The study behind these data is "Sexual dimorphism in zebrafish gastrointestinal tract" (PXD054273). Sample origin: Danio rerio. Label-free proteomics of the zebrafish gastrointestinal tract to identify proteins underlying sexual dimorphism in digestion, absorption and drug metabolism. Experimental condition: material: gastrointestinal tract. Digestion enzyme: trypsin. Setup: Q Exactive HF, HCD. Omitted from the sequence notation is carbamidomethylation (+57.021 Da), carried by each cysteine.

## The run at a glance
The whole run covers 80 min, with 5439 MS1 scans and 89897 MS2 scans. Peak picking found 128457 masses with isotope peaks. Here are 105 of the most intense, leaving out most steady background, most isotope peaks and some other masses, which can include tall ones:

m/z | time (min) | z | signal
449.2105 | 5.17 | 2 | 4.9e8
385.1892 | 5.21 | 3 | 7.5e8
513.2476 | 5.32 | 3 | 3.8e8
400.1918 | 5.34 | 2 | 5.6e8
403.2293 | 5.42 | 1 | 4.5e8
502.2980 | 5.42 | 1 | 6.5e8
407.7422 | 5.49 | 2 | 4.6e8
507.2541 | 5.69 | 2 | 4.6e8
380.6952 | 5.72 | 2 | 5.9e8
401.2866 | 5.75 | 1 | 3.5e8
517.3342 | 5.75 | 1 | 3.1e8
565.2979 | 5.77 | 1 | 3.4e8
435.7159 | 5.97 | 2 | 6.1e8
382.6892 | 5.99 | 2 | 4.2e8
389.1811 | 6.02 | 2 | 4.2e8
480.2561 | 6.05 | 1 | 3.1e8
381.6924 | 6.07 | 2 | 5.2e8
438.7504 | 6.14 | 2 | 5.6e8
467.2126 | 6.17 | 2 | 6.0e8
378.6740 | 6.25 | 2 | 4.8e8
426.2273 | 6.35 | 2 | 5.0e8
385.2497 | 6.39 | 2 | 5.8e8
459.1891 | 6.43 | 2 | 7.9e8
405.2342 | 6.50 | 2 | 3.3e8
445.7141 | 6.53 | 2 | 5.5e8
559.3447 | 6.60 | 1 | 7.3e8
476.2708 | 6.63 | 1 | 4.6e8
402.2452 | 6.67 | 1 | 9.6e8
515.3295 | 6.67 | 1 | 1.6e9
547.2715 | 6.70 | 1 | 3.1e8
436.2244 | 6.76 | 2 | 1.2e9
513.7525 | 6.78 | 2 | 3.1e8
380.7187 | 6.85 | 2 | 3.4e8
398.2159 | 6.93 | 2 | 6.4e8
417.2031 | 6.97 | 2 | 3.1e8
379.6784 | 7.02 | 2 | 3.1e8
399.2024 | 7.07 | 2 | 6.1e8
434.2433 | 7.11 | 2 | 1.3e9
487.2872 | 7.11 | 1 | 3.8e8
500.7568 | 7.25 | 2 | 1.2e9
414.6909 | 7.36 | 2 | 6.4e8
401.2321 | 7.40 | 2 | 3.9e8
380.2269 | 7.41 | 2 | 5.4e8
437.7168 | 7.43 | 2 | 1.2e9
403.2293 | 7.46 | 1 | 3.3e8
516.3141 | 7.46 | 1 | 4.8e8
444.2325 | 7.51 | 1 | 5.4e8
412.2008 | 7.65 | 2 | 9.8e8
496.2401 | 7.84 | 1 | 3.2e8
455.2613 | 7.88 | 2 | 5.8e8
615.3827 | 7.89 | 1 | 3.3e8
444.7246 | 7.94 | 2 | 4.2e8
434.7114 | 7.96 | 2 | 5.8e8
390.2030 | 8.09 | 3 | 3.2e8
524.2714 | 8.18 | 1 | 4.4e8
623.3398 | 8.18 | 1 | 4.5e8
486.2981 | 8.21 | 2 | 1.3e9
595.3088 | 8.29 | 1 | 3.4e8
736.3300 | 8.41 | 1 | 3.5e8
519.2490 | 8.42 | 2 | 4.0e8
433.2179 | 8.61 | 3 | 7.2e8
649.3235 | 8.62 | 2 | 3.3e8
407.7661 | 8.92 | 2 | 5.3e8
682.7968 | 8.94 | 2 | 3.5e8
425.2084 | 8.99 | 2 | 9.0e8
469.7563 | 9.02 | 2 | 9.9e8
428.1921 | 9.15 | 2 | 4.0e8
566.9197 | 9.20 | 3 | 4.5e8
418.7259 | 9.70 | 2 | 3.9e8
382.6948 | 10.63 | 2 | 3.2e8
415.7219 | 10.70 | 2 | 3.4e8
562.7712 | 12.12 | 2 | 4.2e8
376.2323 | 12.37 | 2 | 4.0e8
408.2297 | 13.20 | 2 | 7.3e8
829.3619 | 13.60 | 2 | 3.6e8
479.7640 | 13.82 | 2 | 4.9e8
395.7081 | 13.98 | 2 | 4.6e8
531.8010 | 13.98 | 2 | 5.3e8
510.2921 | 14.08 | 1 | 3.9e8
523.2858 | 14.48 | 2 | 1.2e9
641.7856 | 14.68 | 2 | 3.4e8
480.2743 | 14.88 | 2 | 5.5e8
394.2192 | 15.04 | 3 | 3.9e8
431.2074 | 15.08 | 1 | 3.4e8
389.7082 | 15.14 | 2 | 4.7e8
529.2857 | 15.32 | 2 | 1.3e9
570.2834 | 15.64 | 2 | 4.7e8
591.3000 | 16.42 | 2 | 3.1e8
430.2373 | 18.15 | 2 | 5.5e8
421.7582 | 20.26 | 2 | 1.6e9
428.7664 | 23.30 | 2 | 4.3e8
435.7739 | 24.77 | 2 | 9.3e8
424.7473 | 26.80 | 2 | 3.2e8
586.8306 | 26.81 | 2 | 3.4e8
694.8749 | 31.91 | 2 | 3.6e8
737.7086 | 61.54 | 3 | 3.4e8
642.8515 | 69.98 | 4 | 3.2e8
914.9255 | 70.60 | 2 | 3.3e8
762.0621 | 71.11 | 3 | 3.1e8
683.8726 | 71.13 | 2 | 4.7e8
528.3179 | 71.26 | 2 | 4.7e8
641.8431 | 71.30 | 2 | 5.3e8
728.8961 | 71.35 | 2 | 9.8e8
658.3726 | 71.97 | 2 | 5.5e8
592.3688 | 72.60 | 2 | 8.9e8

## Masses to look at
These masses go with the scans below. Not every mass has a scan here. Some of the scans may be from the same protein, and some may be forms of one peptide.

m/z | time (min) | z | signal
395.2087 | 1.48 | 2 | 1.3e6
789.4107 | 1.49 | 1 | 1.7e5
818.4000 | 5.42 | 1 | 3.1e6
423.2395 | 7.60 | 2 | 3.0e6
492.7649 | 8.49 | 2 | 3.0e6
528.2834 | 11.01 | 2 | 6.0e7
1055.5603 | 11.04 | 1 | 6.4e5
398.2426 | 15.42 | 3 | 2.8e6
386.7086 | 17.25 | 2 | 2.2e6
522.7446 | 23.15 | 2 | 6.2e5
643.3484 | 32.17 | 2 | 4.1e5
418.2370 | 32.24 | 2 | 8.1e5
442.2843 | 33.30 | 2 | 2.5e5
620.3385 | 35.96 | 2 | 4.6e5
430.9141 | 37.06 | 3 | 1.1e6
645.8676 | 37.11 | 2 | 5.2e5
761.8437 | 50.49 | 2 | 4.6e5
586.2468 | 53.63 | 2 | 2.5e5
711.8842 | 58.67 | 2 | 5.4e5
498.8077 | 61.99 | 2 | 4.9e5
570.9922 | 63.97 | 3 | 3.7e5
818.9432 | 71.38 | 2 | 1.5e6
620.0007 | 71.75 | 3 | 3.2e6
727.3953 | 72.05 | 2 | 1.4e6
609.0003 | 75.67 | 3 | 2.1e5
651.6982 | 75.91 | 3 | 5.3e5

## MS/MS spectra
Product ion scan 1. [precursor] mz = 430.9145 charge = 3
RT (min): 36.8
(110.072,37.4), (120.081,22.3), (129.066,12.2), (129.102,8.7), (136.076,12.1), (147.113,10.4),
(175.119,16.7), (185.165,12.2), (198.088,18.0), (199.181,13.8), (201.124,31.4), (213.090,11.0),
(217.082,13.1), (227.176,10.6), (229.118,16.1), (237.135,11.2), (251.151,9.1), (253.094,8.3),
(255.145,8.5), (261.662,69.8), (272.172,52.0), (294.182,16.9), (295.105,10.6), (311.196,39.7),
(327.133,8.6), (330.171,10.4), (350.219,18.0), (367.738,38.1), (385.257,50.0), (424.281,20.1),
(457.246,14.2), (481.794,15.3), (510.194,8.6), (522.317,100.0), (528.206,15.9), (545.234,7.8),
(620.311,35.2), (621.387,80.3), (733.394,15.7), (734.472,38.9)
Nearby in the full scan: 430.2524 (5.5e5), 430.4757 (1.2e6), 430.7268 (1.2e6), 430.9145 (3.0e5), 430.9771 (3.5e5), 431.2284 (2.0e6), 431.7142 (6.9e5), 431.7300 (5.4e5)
Top candidate: QLNLPLNVHSR
Match confidence: 55%
Alternatives: something unlisted (45%)
Identified fragments: 110.072 (Imm-H), 175.119 (y(1))

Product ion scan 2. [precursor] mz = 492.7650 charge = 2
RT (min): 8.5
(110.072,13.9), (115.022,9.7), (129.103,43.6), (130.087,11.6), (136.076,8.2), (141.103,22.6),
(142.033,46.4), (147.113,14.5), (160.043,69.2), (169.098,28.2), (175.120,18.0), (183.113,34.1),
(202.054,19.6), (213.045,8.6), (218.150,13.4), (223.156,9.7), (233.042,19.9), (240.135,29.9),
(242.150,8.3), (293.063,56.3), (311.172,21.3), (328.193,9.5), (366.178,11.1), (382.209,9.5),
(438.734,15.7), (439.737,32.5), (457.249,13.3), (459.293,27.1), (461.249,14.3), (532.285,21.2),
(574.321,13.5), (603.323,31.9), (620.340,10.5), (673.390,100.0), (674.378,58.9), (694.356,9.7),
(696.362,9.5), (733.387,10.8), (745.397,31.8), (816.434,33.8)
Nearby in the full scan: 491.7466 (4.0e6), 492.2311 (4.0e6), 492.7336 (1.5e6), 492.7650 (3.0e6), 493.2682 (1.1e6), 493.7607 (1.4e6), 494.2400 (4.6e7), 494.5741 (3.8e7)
Top candidate: APAAAAAAASGR
Match confidence: 99%
Alternatives: none
Identified fragments: 816.434 (y(10)), 603.323 (y(7)), 745.397 (y(9)), 240.135 (b(3)), 169.098 (b(2)), 141.103 (a(2)), 311.172 (b(4)), 532.285 (y(6)), 175.120 (y(1)), 461.249 (y(5)), 457.249 (y(11)^2), 382.209 (b(5))

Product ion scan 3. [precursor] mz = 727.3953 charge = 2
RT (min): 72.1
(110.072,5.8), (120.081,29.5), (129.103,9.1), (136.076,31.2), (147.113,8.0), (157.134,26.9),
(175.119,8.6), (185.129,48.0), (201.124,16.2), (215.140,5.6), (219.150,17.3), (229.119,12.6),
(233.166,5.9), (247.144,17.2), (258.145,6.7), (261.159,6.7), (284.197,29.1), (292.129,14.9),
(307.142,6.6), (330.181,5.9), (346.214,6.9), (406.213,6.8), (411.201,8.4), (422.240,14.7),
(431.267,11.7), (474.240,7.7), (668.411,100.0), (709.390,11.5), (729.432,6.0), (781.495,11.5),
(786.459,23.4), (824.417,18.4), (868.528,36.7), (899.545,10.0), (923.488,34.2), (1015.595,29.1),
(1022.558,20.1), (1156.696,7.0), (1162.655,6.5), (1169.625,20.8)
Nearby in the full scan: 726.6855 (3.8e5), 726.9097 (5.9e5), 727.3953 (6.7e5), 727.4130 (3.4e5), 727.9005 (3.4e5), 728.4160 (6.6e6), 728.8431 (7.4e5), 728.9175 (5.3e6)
Top candidate: AGYFFSIPPSIVR
Match confidence: 99%
Alternatives: none
Identified fragments: 668.411 (y(6)), 868.528 (y(8)), 136.076 (Imm-Y), 120.081 (Imm-F), 1015.595 (y(9)), 292.129 (b(3)), 781.495 (y(7)), 175.119 (y(1)), 1162.655 (y(10))
Further peaks fit a co-eluting peptide: AIVFVVDSSIFQK (2+), giving 147.113 (y(1)), 185.129 (b(2)), 284.197 (b(3)), 422.240 (y(3)), 431.267 (b(4)), 709.390 (y(6)), 824.417 (y(7)), 923.488 (y(8)), 1022.558 (y(9)), 1169.625 (y(10))

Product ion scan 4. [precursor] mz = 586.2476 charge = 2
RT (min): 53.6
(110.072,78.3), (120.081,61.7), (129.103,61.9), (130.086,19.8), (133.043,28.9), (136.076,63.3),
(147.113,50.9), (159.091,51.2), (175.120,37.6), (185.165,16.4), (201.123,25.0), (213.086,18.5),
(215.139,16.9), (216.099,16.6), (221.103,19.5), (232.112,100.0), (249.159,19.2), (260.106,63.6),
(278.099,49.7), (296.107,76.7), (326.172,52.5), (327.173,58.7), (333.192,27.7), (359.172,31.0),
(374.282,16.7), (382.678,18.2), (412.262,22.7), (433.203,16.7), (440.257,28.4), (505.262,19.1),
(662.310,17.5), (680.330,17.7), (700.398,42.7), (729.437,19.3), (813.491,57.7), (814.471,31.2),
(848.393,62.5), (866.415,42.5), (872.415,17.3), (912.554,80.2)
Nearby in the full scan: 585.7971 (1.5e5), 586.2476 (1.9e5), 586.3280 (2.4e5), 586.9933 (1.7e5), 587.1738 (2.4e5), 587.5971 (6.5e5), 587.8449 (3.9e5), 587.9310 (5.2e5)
Top candidate: CYWEAEWK
Match confidence: 98%
Alternatives: none
Identified fragments: 296.107 (a(2)), 136.076 (Imm-Y), 848.393 (y(6)), 129.103 (y(1)-18), 159.091 (Imm-W), 147.113 (y(1)), 133.043 (a(1)), 333.192 (y(2)), 130.086 (y(1)-17), 662.310 (y(5))

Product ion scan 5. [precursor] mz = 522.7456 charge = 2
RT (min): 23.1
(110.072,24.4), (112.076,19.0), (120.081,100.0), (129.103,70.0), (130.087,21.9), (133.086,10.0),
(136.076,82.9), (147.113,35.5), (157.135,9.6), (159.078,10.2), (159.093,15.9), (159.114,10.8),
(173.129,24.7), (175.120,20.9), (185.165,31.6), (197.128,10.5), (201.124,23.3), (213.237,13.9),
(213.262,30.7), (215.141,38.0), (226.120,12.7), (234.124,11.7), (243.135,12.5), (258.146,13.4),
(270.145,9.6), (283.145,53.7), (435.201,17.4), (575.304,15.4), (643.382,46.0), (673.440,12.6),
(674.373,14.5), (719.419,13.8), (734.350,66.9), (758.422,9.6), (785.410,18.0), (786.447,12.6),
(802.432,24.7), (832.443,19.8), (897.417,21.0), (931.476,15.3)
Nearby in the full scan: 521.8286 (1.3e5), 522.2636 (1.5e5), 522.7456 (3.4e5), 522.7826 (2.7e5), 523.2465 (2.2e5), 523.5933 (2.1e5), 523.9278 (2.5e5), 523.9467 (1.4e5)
Top candidate: FYGELCQK
Match confidence: 99%
Alternatives: none
Identified fragments: 120.081 (Imm-F), 136.076 (Imm-Y), 129.103 (y(1)-18), 734.350 (y(6)), 283.145 (a(2)), 215.141 (EL-28 internal), 147.113 (y(1)), 130.087 (y(1)-17), 897.417 (y(7)), 435.201 (y(3)), 258.146 (y(2)-17), 243.135 (EL internal)

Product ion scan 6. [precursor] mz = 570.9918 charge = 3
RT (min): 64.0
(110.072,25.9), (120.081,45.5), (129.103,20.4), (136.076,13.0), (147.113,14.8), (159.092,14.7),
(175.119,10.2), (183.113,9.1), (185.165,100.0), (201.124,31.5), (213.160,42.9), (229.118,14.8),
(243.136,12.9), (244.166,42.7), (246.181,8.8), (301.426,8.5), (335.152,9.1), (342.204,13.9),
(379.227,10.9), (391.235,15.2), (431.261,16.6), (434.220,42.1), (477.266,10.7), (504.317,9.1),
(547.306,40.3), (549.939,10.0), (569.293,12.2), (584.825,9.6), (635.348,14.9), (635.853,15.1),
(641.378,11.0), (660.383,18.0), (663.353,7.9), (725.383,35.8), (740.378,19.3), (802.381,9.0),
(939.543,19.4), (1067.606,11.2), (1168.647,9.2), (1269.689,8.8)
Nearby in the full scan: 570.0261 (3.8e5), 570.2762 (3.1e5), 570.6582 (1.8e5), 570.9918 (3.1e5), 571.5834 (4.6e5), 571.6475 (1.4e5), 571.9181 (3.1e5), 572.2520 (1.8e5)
Top candidate: VIEVTTQNALHLFPK as its M+1 isotope
Match confidence: 99%
Alternatives: none
Identified fragments: 185.165 (a(2)), 120.081 (Imm-F), 213.160 (b(2)), 244.166 (y(2)), 725.383 (b(13)-17^2), 201.124 (VT internal), 110.072 (Imm-H), 129.103 (y(1)-18), 939.543 (y(8)), 660.383 (b(12)^2), 391.235 (y(3)), 635.853 (y(11)^2 13C), 635.348 (y(11)^2), 147.113 (y(1)), 229.118 (EV internal), 342.204 (b(3)), 243.136 (IE internal), 1067.606 (y(9)), 641.378 (y(5)), 584.825 (y(10)^2), 1168.647 (y(10)), 504.317 (y(4)), 183.113 (VT-18 internal), 1269.689 (y(11))

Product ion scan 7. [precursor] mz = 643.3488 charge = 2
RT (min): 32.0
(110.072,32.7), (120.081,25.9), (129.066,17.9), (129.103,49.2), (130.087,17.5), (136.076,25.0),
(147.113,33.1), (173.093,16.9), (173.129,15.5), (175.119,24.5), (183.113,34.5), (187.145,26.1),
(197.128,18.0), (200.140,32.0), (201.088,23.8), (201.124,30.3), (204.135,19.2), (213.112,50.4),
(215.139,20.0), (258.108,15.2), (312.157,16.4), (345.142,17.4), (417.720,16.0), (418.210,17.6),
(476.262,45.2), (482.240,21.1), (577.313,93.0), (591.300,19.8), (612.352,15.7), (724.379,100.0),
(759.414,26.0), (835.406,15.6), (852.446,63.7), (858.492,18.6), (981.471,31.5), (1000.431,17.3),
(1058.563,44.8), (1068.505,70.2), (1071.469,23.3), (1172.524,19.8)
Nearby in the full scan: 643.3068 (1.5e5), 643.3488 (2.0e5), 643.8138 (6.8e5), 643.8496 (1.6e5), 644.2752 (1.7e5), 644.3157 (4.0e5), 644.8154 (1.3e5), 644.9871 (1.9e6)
Top candidate: QVAEVFTGHLGK
Match confidence: 99%
Alternatives: none
Identified fragments: 129.103 (y(1)-18), 1058.563 (y(10)), 147.113 (y(1)), 110.072 (Imm-H), 200.140 (a(2)), 759.414 (y(7)), 120.081 (Imm-F), 204.135 (y(2)), 858.492 (y(8)), 130.087 (y(1)-17), 612.352 (y(6))

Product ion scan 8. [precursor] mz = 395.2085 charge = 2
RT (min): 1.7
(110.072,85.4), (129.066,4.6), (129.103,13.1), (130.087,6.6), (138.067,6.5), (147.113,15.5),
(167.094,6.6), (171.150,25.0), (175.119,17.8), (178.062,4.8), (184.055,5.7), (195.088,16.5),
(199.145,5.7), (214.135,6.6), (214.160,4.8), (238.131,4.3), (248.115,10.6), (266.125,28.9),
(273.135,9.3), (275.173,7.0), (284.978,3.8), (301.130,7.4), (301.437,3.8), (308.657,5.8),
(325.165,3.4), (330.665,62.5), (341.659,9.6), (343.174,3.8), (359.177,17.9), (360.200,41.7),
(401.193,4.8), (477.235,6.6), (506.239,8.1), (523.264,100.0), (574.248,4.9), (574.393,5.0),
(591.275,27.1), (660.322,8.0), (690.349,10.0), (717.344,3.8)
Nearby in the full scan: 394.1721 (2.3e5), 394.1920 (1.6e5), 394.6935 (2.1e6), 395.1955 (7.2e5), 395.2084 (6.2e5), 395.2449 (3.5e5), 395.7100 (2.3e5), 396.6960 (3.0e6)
Top candidate: VVNSDAGK
Match confidence: 99%
Alternatives: none
Identified fragments: 591.275 (y(6)), 171.150 (a(2)), 147.113 (y(1)), 129.103 (y(1)-18), 690.349 (y(7)), 275.173 (y(3)), 130.087 (y(1)-17), 477.235 (y(5)), 199.145 (b(2)), 574.248 (y(6)-17)
Further peaks fit a co-eluting peptide: AGHYGQR (2+), giving 129.066 (b(2)), 175.119 (y(1)), 266.125 (b(3)), 360.200 (y(3)), 523.264 (y(4)), 660.322 (y(5)), 717.344 (y(6))

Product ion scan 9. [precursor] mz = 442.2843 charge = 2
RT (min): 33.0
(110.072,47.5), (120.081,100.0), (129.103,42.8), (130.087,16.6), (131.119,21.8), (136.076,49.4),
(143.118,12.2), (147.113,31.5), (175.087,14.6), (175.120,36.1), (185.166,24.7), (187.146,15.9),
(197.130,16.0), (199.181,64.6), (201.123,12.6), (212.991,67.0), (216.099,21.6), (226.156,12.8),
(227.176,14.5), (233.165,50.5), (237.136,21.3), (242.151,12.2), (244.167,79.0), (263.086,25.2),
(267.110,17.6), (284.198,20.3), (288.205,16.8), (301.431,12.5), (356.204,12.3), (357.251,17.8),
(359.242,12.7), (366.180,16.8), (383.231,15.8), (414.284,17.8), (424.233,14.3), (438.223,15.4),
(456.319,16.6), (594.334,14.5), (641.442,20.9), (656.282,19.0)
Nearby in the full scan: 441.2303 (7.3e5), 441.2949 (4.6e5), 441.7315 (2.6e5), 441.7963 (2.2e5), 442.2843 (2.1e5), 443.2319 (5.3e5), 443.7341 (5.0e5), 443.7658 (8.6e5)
Top candidate: TNLVVLPK
Match confidence: 99%
Alternatives: none
Identified fragments: 244.167 (y(2)), 129.103 (y(1)-18), 147.113 (y(1)), 216.099 (b(2)), 357.251 (y(3)), 130.087 (y(1)-17), 456.319 (y(4)), 226.156 (y(2)-18)

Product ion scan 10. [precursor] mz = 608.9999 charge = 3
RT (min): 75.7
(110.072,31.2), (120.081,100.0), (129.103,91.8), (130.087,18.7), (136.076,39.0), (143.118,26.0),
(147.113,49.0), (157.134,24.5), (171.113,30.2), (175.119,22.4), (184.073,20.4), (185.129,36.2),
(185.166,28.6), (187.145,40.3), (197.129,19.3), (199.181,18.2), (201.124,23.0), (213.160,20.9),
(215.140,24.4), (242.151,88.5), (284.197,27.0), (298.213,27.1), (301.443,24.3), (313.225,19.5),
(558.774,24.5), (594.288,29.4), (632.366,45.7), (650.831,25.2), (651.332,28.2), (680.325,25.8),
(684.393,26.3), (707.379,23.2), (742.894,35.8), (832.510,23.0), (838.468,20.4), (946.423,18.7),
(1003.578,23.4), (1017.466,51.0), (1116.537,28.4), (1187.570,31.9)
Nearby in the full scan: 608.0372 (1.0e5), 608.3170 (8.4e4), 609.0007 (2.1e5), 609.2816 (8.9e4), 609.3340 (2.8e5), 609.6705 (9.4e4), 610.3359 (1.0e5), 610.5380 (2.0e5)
Top candidate: AGLVALLAVAEHAGEFEK
Match confidence: 99%
Alternatives: none
Identified fragments: 120.081 (Imm-F), 129.103 (y(1)-18), 242.151 (b(3)), 1017.466 (y(9)), 147.113 (y(1)), 185.129 (AL internal), 742.894 (y(14)^2), 1187.570 (y(11)), 110.072 (Imm-H), 171.113 (GL internal), 594.288 (y(11)^2), 185.166 (LV-28 internal), 1116.537 (y(10)), 651.332 (y(12)^2 13C), 298.213 (ALL internal), 284.197 (LVA internal), 143.118 (GL-28 internal), 680.325 (y(6)), 650.831 (y(12)^2), 558.774 (y(10)^2), 157.134 (AL-28 internal), 707.379 (y(13)^2), 213.160 (LV internal), 130.087 (y(1)-17), 946.423 (y(8))

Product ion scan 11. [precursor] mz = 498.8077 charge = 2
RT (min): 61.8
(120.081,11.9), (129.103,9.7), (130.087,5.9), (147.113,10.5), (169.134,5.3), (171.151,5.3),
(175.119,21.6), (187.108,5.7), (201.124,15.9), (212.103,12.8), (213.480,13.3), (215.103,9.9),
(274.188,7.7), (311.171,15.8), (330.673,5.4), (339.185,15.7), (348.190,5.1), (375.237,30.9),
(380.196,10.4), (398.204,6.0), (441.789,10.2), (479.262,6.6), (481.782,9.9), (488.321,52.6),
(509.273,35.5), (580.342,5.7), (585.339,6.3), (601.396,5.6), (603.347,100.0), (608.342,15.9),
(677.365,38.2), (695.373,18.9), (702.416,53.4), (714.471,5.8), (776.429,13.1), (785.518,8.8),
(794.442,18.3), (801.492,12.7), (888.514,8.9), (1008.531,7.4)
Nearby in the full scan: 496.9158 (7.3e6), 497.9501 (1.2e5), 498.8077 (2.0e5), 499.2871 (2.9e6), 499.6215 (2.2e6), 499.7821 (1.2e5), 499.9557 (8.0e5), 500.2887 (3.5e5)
Top candidate: NPALDLLIK
Match confidence: 90%
Alternatives: none
Identified fragments: 212.103 (b(2)), 147.113 (y(1)), 441.789 (y(8)^2), 129.103 (y(1)-18), 785.518 (y(7)), 130.087 (y(1)-17), 714.471 (y(6)), 601.396 (y(5))

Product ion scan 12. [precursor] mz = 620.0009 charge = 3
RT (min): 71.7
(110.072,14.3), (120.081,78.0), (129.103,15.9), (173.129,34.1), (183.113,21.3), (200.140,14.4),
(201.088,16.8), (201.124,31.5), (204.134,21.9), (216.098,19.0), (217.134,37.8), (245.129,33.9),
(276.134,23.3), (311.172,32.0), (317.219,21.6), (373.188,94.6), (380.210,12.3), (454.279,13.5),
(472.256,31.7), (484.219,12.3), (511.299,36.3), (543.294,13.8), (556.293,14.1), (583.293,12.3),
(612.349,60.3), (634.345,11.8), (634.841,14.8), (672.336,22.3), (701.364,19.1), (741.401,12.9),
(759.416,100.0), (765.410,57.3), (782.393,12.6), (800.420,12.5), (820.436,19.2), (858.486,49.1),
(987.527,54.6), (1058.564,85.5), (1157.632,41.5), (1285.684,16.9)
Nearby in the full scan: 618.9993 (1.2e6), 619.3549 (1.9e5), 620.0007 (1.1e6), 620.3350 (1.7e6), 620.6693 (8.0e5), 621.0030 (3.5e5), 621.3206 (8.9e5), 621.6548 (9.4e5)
Relative to scan 7, this peptide measures about 572.30 Da heavier. Recurring here: scan 7's y(2), y(6), y(7), y(8) and y(10).
Top candidate: LSQPFQVAEVFTGHLGK
Match confidence: 99%
Alternatives: none
Identified fragments: 759.416 (y(7)), 373.188 (QPF internal), 1058.564 (y(10)), 120.081 (Imm-F), 612.349 (y(6)), 765.410 (y(14)^2), 987.527 (y(9)), 858.486 (y(8)), 1157.632 (y(11)), 217.134 (PF-28 internal), 511.299 (y(5)), 173.129 (a(2)), 245.129 (PF internal), 311.172 (b(3)-18), 472.256 (PFQV internal), 201.124 (b(2)), 276.134 (FQ internal), 672.336 (PFQVAE internal), 204.134 (y(2)), 317.219 (y(3)), 183.113 (b(2)-18), 820.436 (y(15)-18^2), 701.364 (b(6)), 216.098 (SQ internal), 1285.684 (y(12)), 201.088 (AE internal), 129.103 (y(1)-18), 634.841 (y(12)-17^2), 110.072 (Imm-H), 543.294 (PFQVA internal), 454.279 (y(4)), 741.401 (y(7)-18), 380.210 (y(7)^2), 634.345 (y(12)-18^2)

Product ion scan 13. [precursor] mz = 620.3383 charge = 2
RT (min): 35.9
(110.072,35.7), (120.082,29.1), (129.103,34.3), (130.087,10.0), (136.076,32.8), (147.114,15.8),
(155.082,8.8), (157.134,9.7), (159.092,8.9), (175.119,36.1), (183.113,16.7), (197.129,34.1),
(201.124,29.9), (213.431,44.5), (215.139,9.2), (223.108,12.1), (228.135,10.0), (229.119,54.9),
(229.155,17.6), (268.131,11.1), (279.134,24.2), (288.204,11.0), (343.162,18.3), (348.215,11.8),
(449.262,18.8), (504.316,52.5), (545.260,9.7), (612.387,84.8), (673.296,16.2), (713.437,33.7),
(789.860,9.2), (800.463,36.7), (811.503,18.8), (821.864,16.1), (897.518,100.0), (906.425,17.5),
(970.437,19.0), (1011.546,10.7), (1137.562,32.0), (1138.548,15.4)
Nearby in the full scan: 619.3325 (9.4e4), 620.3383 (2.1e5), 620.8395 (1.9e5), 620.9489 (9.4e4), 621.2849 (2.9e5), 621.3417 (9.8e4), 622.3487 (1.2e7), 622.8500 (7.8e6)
Top candidate: LDNPSTPLNIR
Match confidence: 99%
Alternatives: none
Identified fragments: 897.518 (y(8)), 612.387 (y(5)), 229.119 (b(2)), 800.463 (y(7)), 175.119 (y(1)), 713.437 (y(6)), 201.124 (a(2)), 449.262 (y(8)^2), 343.162 (b(3)), 348.215 (y(6)-18^2), 288.204 (y(2)), 1011.546 (y(9)), 228.135 (LN internal)

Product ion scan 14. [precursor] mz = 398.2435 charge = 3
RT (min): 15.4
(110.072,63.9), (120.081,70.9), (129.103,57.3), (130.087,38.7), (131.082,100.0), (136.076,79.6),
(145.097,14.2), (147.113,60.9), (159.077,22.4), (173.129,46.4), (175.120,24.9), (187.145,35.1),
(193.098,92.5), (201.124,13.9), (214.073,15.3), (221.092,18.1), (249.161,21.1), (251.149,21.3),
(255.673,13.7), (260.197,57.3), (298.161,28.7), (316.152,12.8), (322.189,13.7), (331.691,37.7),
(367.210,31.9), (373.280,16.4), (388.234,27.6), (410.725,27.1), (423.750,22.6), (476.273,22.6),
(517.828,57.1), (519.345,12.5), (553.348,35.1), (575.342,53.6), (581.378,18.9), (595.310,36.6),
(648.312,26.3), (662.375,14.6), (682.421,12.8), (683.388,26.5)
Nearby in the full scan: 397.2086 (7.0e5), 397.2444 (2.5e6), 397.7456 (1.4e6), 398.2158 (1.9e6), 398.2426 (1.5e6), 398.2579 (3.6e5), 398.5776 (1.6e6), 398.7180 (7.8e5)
Top candidate: SAGRPTIHLLK
Match confidence: 99%
Alternatives: none
Identified fragments: 131.082 (a(2)), 110.072 (Imm-H), 147.113 (y(1)), 129.103 (y(1)-18), 260.197 (y(2)), 517.828 (y(9)^2), 130.087 (y(1)-17), 553.348 (y(10)^2), 187.145 (y(3)^2), 410.725 (b(8)^2), 683.388 (b(7)), 159.077 (b(2)), 373.280 (y(3)), 255.673 (y(4)^2)

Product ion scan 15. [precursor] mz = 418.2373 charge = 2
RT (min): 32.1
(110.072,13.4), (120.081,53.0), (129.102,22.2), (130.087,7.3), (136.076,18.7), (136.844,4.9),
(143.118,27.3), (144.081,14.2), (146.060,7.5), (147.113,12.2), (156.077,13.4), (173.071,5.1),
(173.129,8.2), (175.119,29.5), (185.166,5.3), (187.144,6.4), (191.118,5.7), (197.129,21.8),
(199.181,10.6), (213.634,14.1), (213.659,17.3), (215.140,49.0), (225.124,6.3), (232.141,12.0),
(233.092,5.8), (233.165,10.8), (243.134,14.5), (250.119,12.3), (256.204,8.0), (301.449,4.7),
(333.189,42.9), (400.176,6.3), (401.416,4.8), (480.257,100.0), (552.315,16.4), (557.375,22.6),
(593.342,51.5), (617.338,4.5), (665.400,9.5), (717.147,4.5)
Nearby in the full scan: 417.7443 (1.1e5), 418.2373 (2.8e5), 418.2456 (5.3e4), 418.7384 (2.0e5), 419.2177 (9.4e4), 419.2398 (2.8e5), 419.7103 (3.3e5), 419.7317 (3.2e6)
Top candidate: ELIFTGR
Match confidence: 98%
Alternatives: none
Identified fragments: 480.257 (y(4)), 120.081 (Imm-F), 593.342 (y(5)), 215.140 (a(2)), 333.189 (y(3)), 175.119 (y(1)), 243.134 (b(2)), 232.141 (y(2)), 225.124 (b(2)-18)

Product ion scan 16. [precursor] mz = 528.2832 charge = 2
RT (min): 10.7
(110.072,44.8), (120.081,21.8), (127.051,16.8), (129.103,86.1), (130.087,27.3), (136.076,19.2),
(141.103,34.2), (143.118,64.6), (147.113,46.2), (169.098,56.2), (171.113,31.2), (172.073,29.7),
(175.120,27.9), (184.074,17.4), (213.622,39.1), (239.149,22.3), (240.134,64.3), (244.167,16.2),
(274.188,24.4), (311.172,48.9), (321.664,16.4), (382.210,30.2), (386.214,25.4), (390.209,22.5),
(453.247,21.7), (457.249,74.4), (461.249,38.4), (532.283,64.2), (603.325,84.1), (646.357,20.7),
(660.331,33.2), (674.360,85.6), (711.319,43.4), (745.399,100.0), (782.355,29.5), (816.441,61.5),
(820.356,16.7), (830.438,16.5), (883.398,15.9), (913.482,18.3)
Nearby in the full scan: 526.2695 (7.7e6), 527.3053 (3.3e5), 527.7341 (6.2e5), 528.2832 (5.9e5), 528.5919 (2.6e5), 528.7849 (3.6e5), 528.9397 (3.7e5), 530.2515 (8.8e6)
Against scan 2, this peptide measures about 71.04 Da heavier. Recurring here: scan 2's y(1), y(5), y(6), y(7), y(9), y(10) and y(11)^2. Moved by the same mass: that scan's b(2) to 240.134 (b(3) here), b(3) to 311.172 (b(4) here), b(4) to 382.210 (b(5) here), b(5) to 453.247 (b(6) here).
Top candidate: AAPAAAAAAASGR
Match confidence: 99%
Alternatives: none
Identified fragments: 745.399 (y(9)), 674.360 (y(8)), 603.325 (y(7)), 457.249 (y(11)^2), 240.134 (b(3)), 532.283 (y(6)), 816.441 (y(10)), 169.098 (AP internal), 311.172 (b(4)), 461.249 (y(5)), 141.103 (AP-28 internal), 382.210 (b(5)), 175.120 (y(1)), 390.209 (y(4)), 453.247 (b(6)), 913.482 (y(11))

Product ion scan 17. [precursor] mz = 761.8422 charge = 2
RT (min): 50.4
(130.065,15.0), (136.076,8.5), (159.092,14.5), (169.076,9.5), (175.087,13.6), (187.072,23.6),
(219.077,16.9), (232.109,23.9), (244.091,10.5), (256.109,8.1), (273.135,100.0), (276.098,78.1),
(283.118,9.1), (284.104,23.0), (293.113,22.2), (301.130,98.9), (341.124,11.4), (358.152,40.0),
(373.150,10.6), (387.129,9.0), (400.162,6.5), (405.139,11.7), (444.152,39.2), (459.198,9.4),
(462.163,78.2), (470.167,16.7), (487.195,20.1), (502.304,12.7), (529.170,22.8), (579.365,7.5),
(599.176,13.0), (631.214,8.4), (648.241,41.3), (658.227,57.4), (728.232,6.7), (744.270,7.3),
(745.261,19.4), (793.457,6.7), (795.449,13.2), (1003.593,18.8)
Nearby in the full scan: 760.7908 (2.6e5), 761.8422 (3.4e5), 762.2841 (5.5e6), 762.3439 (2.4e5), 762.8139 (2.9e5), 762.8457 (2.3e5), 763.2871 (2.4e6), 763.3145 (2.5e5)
Top candidate: unidentified

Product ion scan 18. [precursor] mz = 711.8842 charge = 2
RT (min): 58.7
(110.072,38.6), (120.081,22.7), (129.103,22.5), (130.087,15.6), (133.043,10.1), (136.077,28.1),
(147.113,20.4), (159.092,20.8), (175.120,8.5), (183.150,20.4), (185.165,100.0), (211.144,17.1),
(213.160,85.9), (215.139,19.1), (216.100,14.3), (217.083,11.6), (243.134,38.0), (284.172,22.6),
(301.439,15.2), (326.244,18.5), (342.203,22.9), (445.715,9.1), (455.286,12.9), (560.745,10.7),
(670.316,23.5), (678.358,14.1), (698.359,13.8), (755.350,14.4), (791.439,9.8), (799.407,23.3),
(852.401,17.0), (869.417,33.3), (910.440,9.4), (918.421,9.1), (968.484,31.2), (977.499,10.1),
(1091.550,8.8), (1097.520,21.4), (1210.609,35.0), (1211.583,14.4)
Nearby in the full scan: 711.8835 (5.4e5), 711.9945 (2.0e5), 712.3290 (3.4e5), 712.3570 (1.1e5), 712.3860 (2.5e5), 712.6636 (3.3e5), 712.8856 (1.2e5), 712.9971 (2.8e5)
Top candidate: LVLEVAQHLGENT
Match confidence: 90%
Alternatives: none
Identified fragments: 185.165 (a(2)), 213.160 (b(2)), 110.072 (Imm-H), 243.134 (LE internal), 1210.609 (y(11)), 869.417 (y(8)), 968.484 (y(9)), 670.316 (y(6)), 342.203 (VLE internal), 1097.520 (y(10)), 215.139 (LE-28 internal), 326.244 (b(3)), 216.100 (y(2)-18), 455.286 (b(4)), 217.083 (y(2)-17)

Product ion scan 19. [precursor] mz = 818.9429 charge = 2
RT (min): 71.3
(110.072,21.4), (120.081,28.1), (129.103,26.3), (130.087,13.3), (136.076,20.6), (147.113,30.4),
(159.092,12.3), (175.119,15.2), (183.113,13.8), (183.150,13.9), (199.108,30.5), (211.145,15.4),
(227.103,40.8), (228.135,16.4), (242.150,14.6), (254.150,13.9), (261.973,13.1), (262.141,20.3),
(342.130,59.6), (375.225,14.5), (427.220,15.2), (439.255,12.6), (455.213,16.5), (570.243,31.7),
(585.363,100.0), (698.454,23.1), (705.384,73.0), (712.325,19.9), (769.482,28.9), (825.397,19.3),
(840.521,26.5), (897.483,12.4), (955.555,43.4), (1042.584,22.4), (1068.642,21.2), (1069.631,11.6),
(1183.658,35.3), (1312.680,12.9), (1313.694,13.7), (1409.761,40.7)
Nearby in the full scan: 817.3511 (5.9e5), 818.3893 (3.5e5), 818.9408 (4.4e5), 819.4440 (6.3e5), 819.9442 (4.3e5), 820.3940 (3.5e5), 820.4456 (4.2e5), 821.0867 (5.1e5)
Top candidate: GAVPEDLDAALPLIDK
Match confidence: 99%
Alternatives: none
Identified fragments: 585.363 (y(5)), 705.384 (y(13)^2), 342.130 (PED internal), 955.555 (y(9)), 227.103 (PE internal), 1409.761 (y(13)), 1183.658 (y(11)), 570.243 (PEDLD internal), 199.108 (PE-28 internal), 147.113 (y(1)), 769.482 (y(7)), 840.521 (y(8)), 129.103 (y(1)-18), 698.454 (y(6)), 1068.642 (y(10)), 262.141 (y(2)), 455.213 (PEDL internal), 228.135 (b(3)), 211.145 (LP internal), 375.225 (y(3)), 183.150 (LP-28 internal), 130.087 (y(1)-17), 439.255 (PLID internal)

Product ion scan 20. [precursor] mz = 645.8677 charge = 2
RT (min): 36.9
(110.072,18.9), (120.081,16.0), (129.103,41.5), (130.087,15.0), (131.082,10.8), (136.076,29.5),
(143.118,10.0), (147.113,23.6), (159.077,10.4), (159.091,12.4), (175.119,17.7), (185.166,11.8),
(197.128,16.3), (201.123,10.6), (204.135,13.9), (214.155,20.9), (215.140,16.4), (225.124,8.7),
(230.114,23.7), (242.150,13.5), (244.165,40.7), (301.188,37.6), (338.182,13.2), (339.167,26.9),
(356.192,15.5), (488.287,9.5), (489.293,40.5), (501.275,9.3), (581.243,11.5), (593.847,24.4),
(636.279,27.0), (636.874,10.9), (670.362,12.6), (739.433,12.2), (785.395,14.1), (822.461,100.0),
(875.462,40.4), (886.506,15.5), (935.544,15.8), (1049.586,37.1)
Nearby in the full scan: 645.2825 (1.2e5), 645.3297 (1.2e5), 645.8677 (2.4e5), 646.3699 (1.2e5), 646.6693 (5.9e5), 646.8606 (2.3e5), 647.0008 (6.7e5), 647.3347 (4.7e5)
Top candidate: QLNLPLNVHSR
Match confidence: 90%
Alternatives: none
Identified fragments: 822.461 (y(7)), 1049.586 (y(9)), 339.167 (b(3)-17), 214.155 (a(2)), 110.072 (Imm-H), 175.119 (y(1)), 935.544 (y(8)), 356.192 (b(3)), 242.150 (b(2)), 338.182 (b(3)-18), 225.124 (b(2)-17)

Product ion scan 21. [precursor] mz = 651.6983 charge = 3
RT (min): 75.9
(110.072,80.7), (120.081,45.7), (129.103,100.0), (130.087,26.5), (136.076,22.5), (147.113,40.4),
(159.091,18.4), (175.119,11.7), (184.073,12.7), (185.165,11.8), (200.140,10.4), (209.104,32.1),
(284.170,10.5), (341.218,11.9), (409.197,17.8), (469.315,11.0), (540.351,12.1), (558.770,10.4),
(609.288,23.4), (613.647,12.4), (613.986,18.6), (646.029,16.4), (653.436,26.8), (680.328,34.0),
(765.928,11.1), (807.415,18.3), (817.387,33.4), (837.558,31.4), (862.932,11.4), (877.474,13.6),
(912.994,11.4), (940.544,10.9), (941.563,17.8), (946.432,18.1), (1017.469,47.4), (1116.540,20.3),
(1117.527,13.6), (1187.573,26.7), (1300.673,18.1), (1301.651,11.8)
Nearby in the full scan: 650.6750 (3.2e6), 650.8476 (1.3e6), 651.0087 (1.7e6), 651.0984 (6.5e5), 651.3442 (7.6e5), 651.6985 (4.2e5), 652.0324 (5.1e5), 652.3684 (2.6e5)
Relative to scan 10, the neutral mass is about 128.10 Da heavier. The peaks in common include scan 10's y(1), y(6), y(8), y(9), y(10), y(10)^2 and y(11).
Top candidate: KAGLVALLAVAEHAGEFEK
Match confidence: 99%
Alternatives: none
Identified fragments: 129.103 (y(1)-18), 110.072 (Imm-H), 1017.469 (y(9)), 120.081 (Imm-F), 147.113 (y(1)), 680.328 (y(6)), 817.387 (y(7)), 209.104 (HA internal), 837.558 (b(9)), 653.436 (b(7)), 1187.573 (y(11)), 130.087 (y(1)-17), 609.288 (y(5)), 1116.540 (y(10)), 946.432 (y(8)), 1300.673 (y(12)), 409.197 (y(7)^2), 646.029 (prec-17^3), 877.474 (y(17)^2), 540.351 (b(6)), 341.218 (AGLV internal), 912.994 (y(18)^2), 765.928 (b(16)^2), 469.315 (b(5)), 558.770 (y(10)^2), 200.140 (b(2))

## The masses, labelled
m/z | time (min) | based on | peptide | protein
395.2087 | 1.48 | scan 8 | VVNSDAGK | TatD DNase domain containing 3-like isoform X1 (A0A8M2B4Y9)
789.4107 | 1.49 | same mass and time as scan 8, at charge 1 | VVNSDAGK | TatD DNase domain containing 3-like isoform X1 (A0A8M2B4Y9)
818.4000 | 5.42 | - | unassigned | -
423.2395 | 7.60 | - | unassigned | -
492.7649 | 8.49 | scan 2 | APAAAAAAASGR | atp5f1b
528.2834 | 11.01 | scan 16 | AAPAAAAAAASGR | atp5f1b
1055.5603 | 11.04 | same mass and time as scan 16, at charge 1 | AAPAAAAAAASGR | atp5f1b
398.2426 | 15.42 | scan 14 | SAGRPTIHLLK | TatD DNase domain containing 3-like isoform X1 (A0A8M2B4Y9)
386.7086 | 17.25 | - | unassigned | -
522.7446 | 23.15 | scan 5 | FYGELCQK | prkdc
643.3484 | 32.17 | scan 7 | QVAEVFTGHLGK | atp5f1b
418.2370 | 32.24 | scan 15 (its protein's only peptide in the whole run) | ELIFTGR | echdc2 (rests on one peptide)
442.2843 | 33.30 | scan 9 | TNLVVLPK | scarb1
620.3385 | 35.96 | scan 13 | LDNPSTPLNIR | prkdc
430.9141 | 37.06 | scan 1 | QLNLPLNVHSR (uncertain) | TatD DNase domain containing 3-like isoform X1 (A0A8M2B4Y9), if the peptide is right
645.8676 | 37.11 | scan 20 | QLNLPLNVHSR | TatD DNase domain containing 3-like isoform X1 (A0A8M2B4Y9)
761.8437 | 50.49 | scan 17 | unassigned | -
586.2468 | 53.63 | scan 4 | CYWEAEWK | si:dkey-103k4.2
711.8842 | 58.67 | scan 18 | LVLEVAQHLGENT | atp5f1b
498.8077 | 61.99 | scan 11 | NPALDLLIK | prkdc
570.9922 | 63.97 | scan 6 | VIEVTTQNALHLFPK as its M+1 isotope | TatD DNase domain containing 3-like isoform X1 (A0A8M2B4Y9)
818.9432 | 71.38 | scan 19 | GAVPEDLDAALPLIDK | TatD DNase domain containing 3-like isoform X1 (A0A8M2B4Y9)
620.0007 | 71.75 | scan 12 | LSQPFQVAEVFTGHLGK | atp5f1b
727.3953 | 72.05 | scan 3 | AGYFFSIPPSIVR | TatD DNase domain containing 3-like isoform X1 (A0A8M2B4Y9)
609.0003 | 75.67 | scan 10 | AGLVALLAVAEHAGEFEK | TatD DNase domain containing 3-like isoform X1 (A0A8M2B4Y9)
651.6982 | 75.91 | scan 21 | KAGLVALLAVAEHAGEFEK | TatD DNase domain containing 3-like isoform X1 (A0A8M2B4Y9)

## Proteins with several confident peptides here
- Scans 2, 7, 12, 16 and 18: 5 peptides of ATP synthase subunit beta (atp5f1b, A8WGC6). These scans cover residues 39-51, 84-96 and 453-469 of its 517 residues.
- Scans 3, 6, 8, 10, 14, 19, 20 and 21: 8 peptides of TatD DNase domain containing 3-like isoform X1 (LOC571912, A0A8M2B4Y9). These scans cover residues 29-47, 76-91, 110-117, 133-154, 179-191 and 247-261 of its 268 residues. Scan 1 may belong here too.
- Scans 5, 11 and 13: 3 peptides of DNA-dependent protein kinase catalytic subunit (prkdc, E7F4J7). These scans cover residues 140-148, 171-178 and 2141-2151 of its 4119 residues.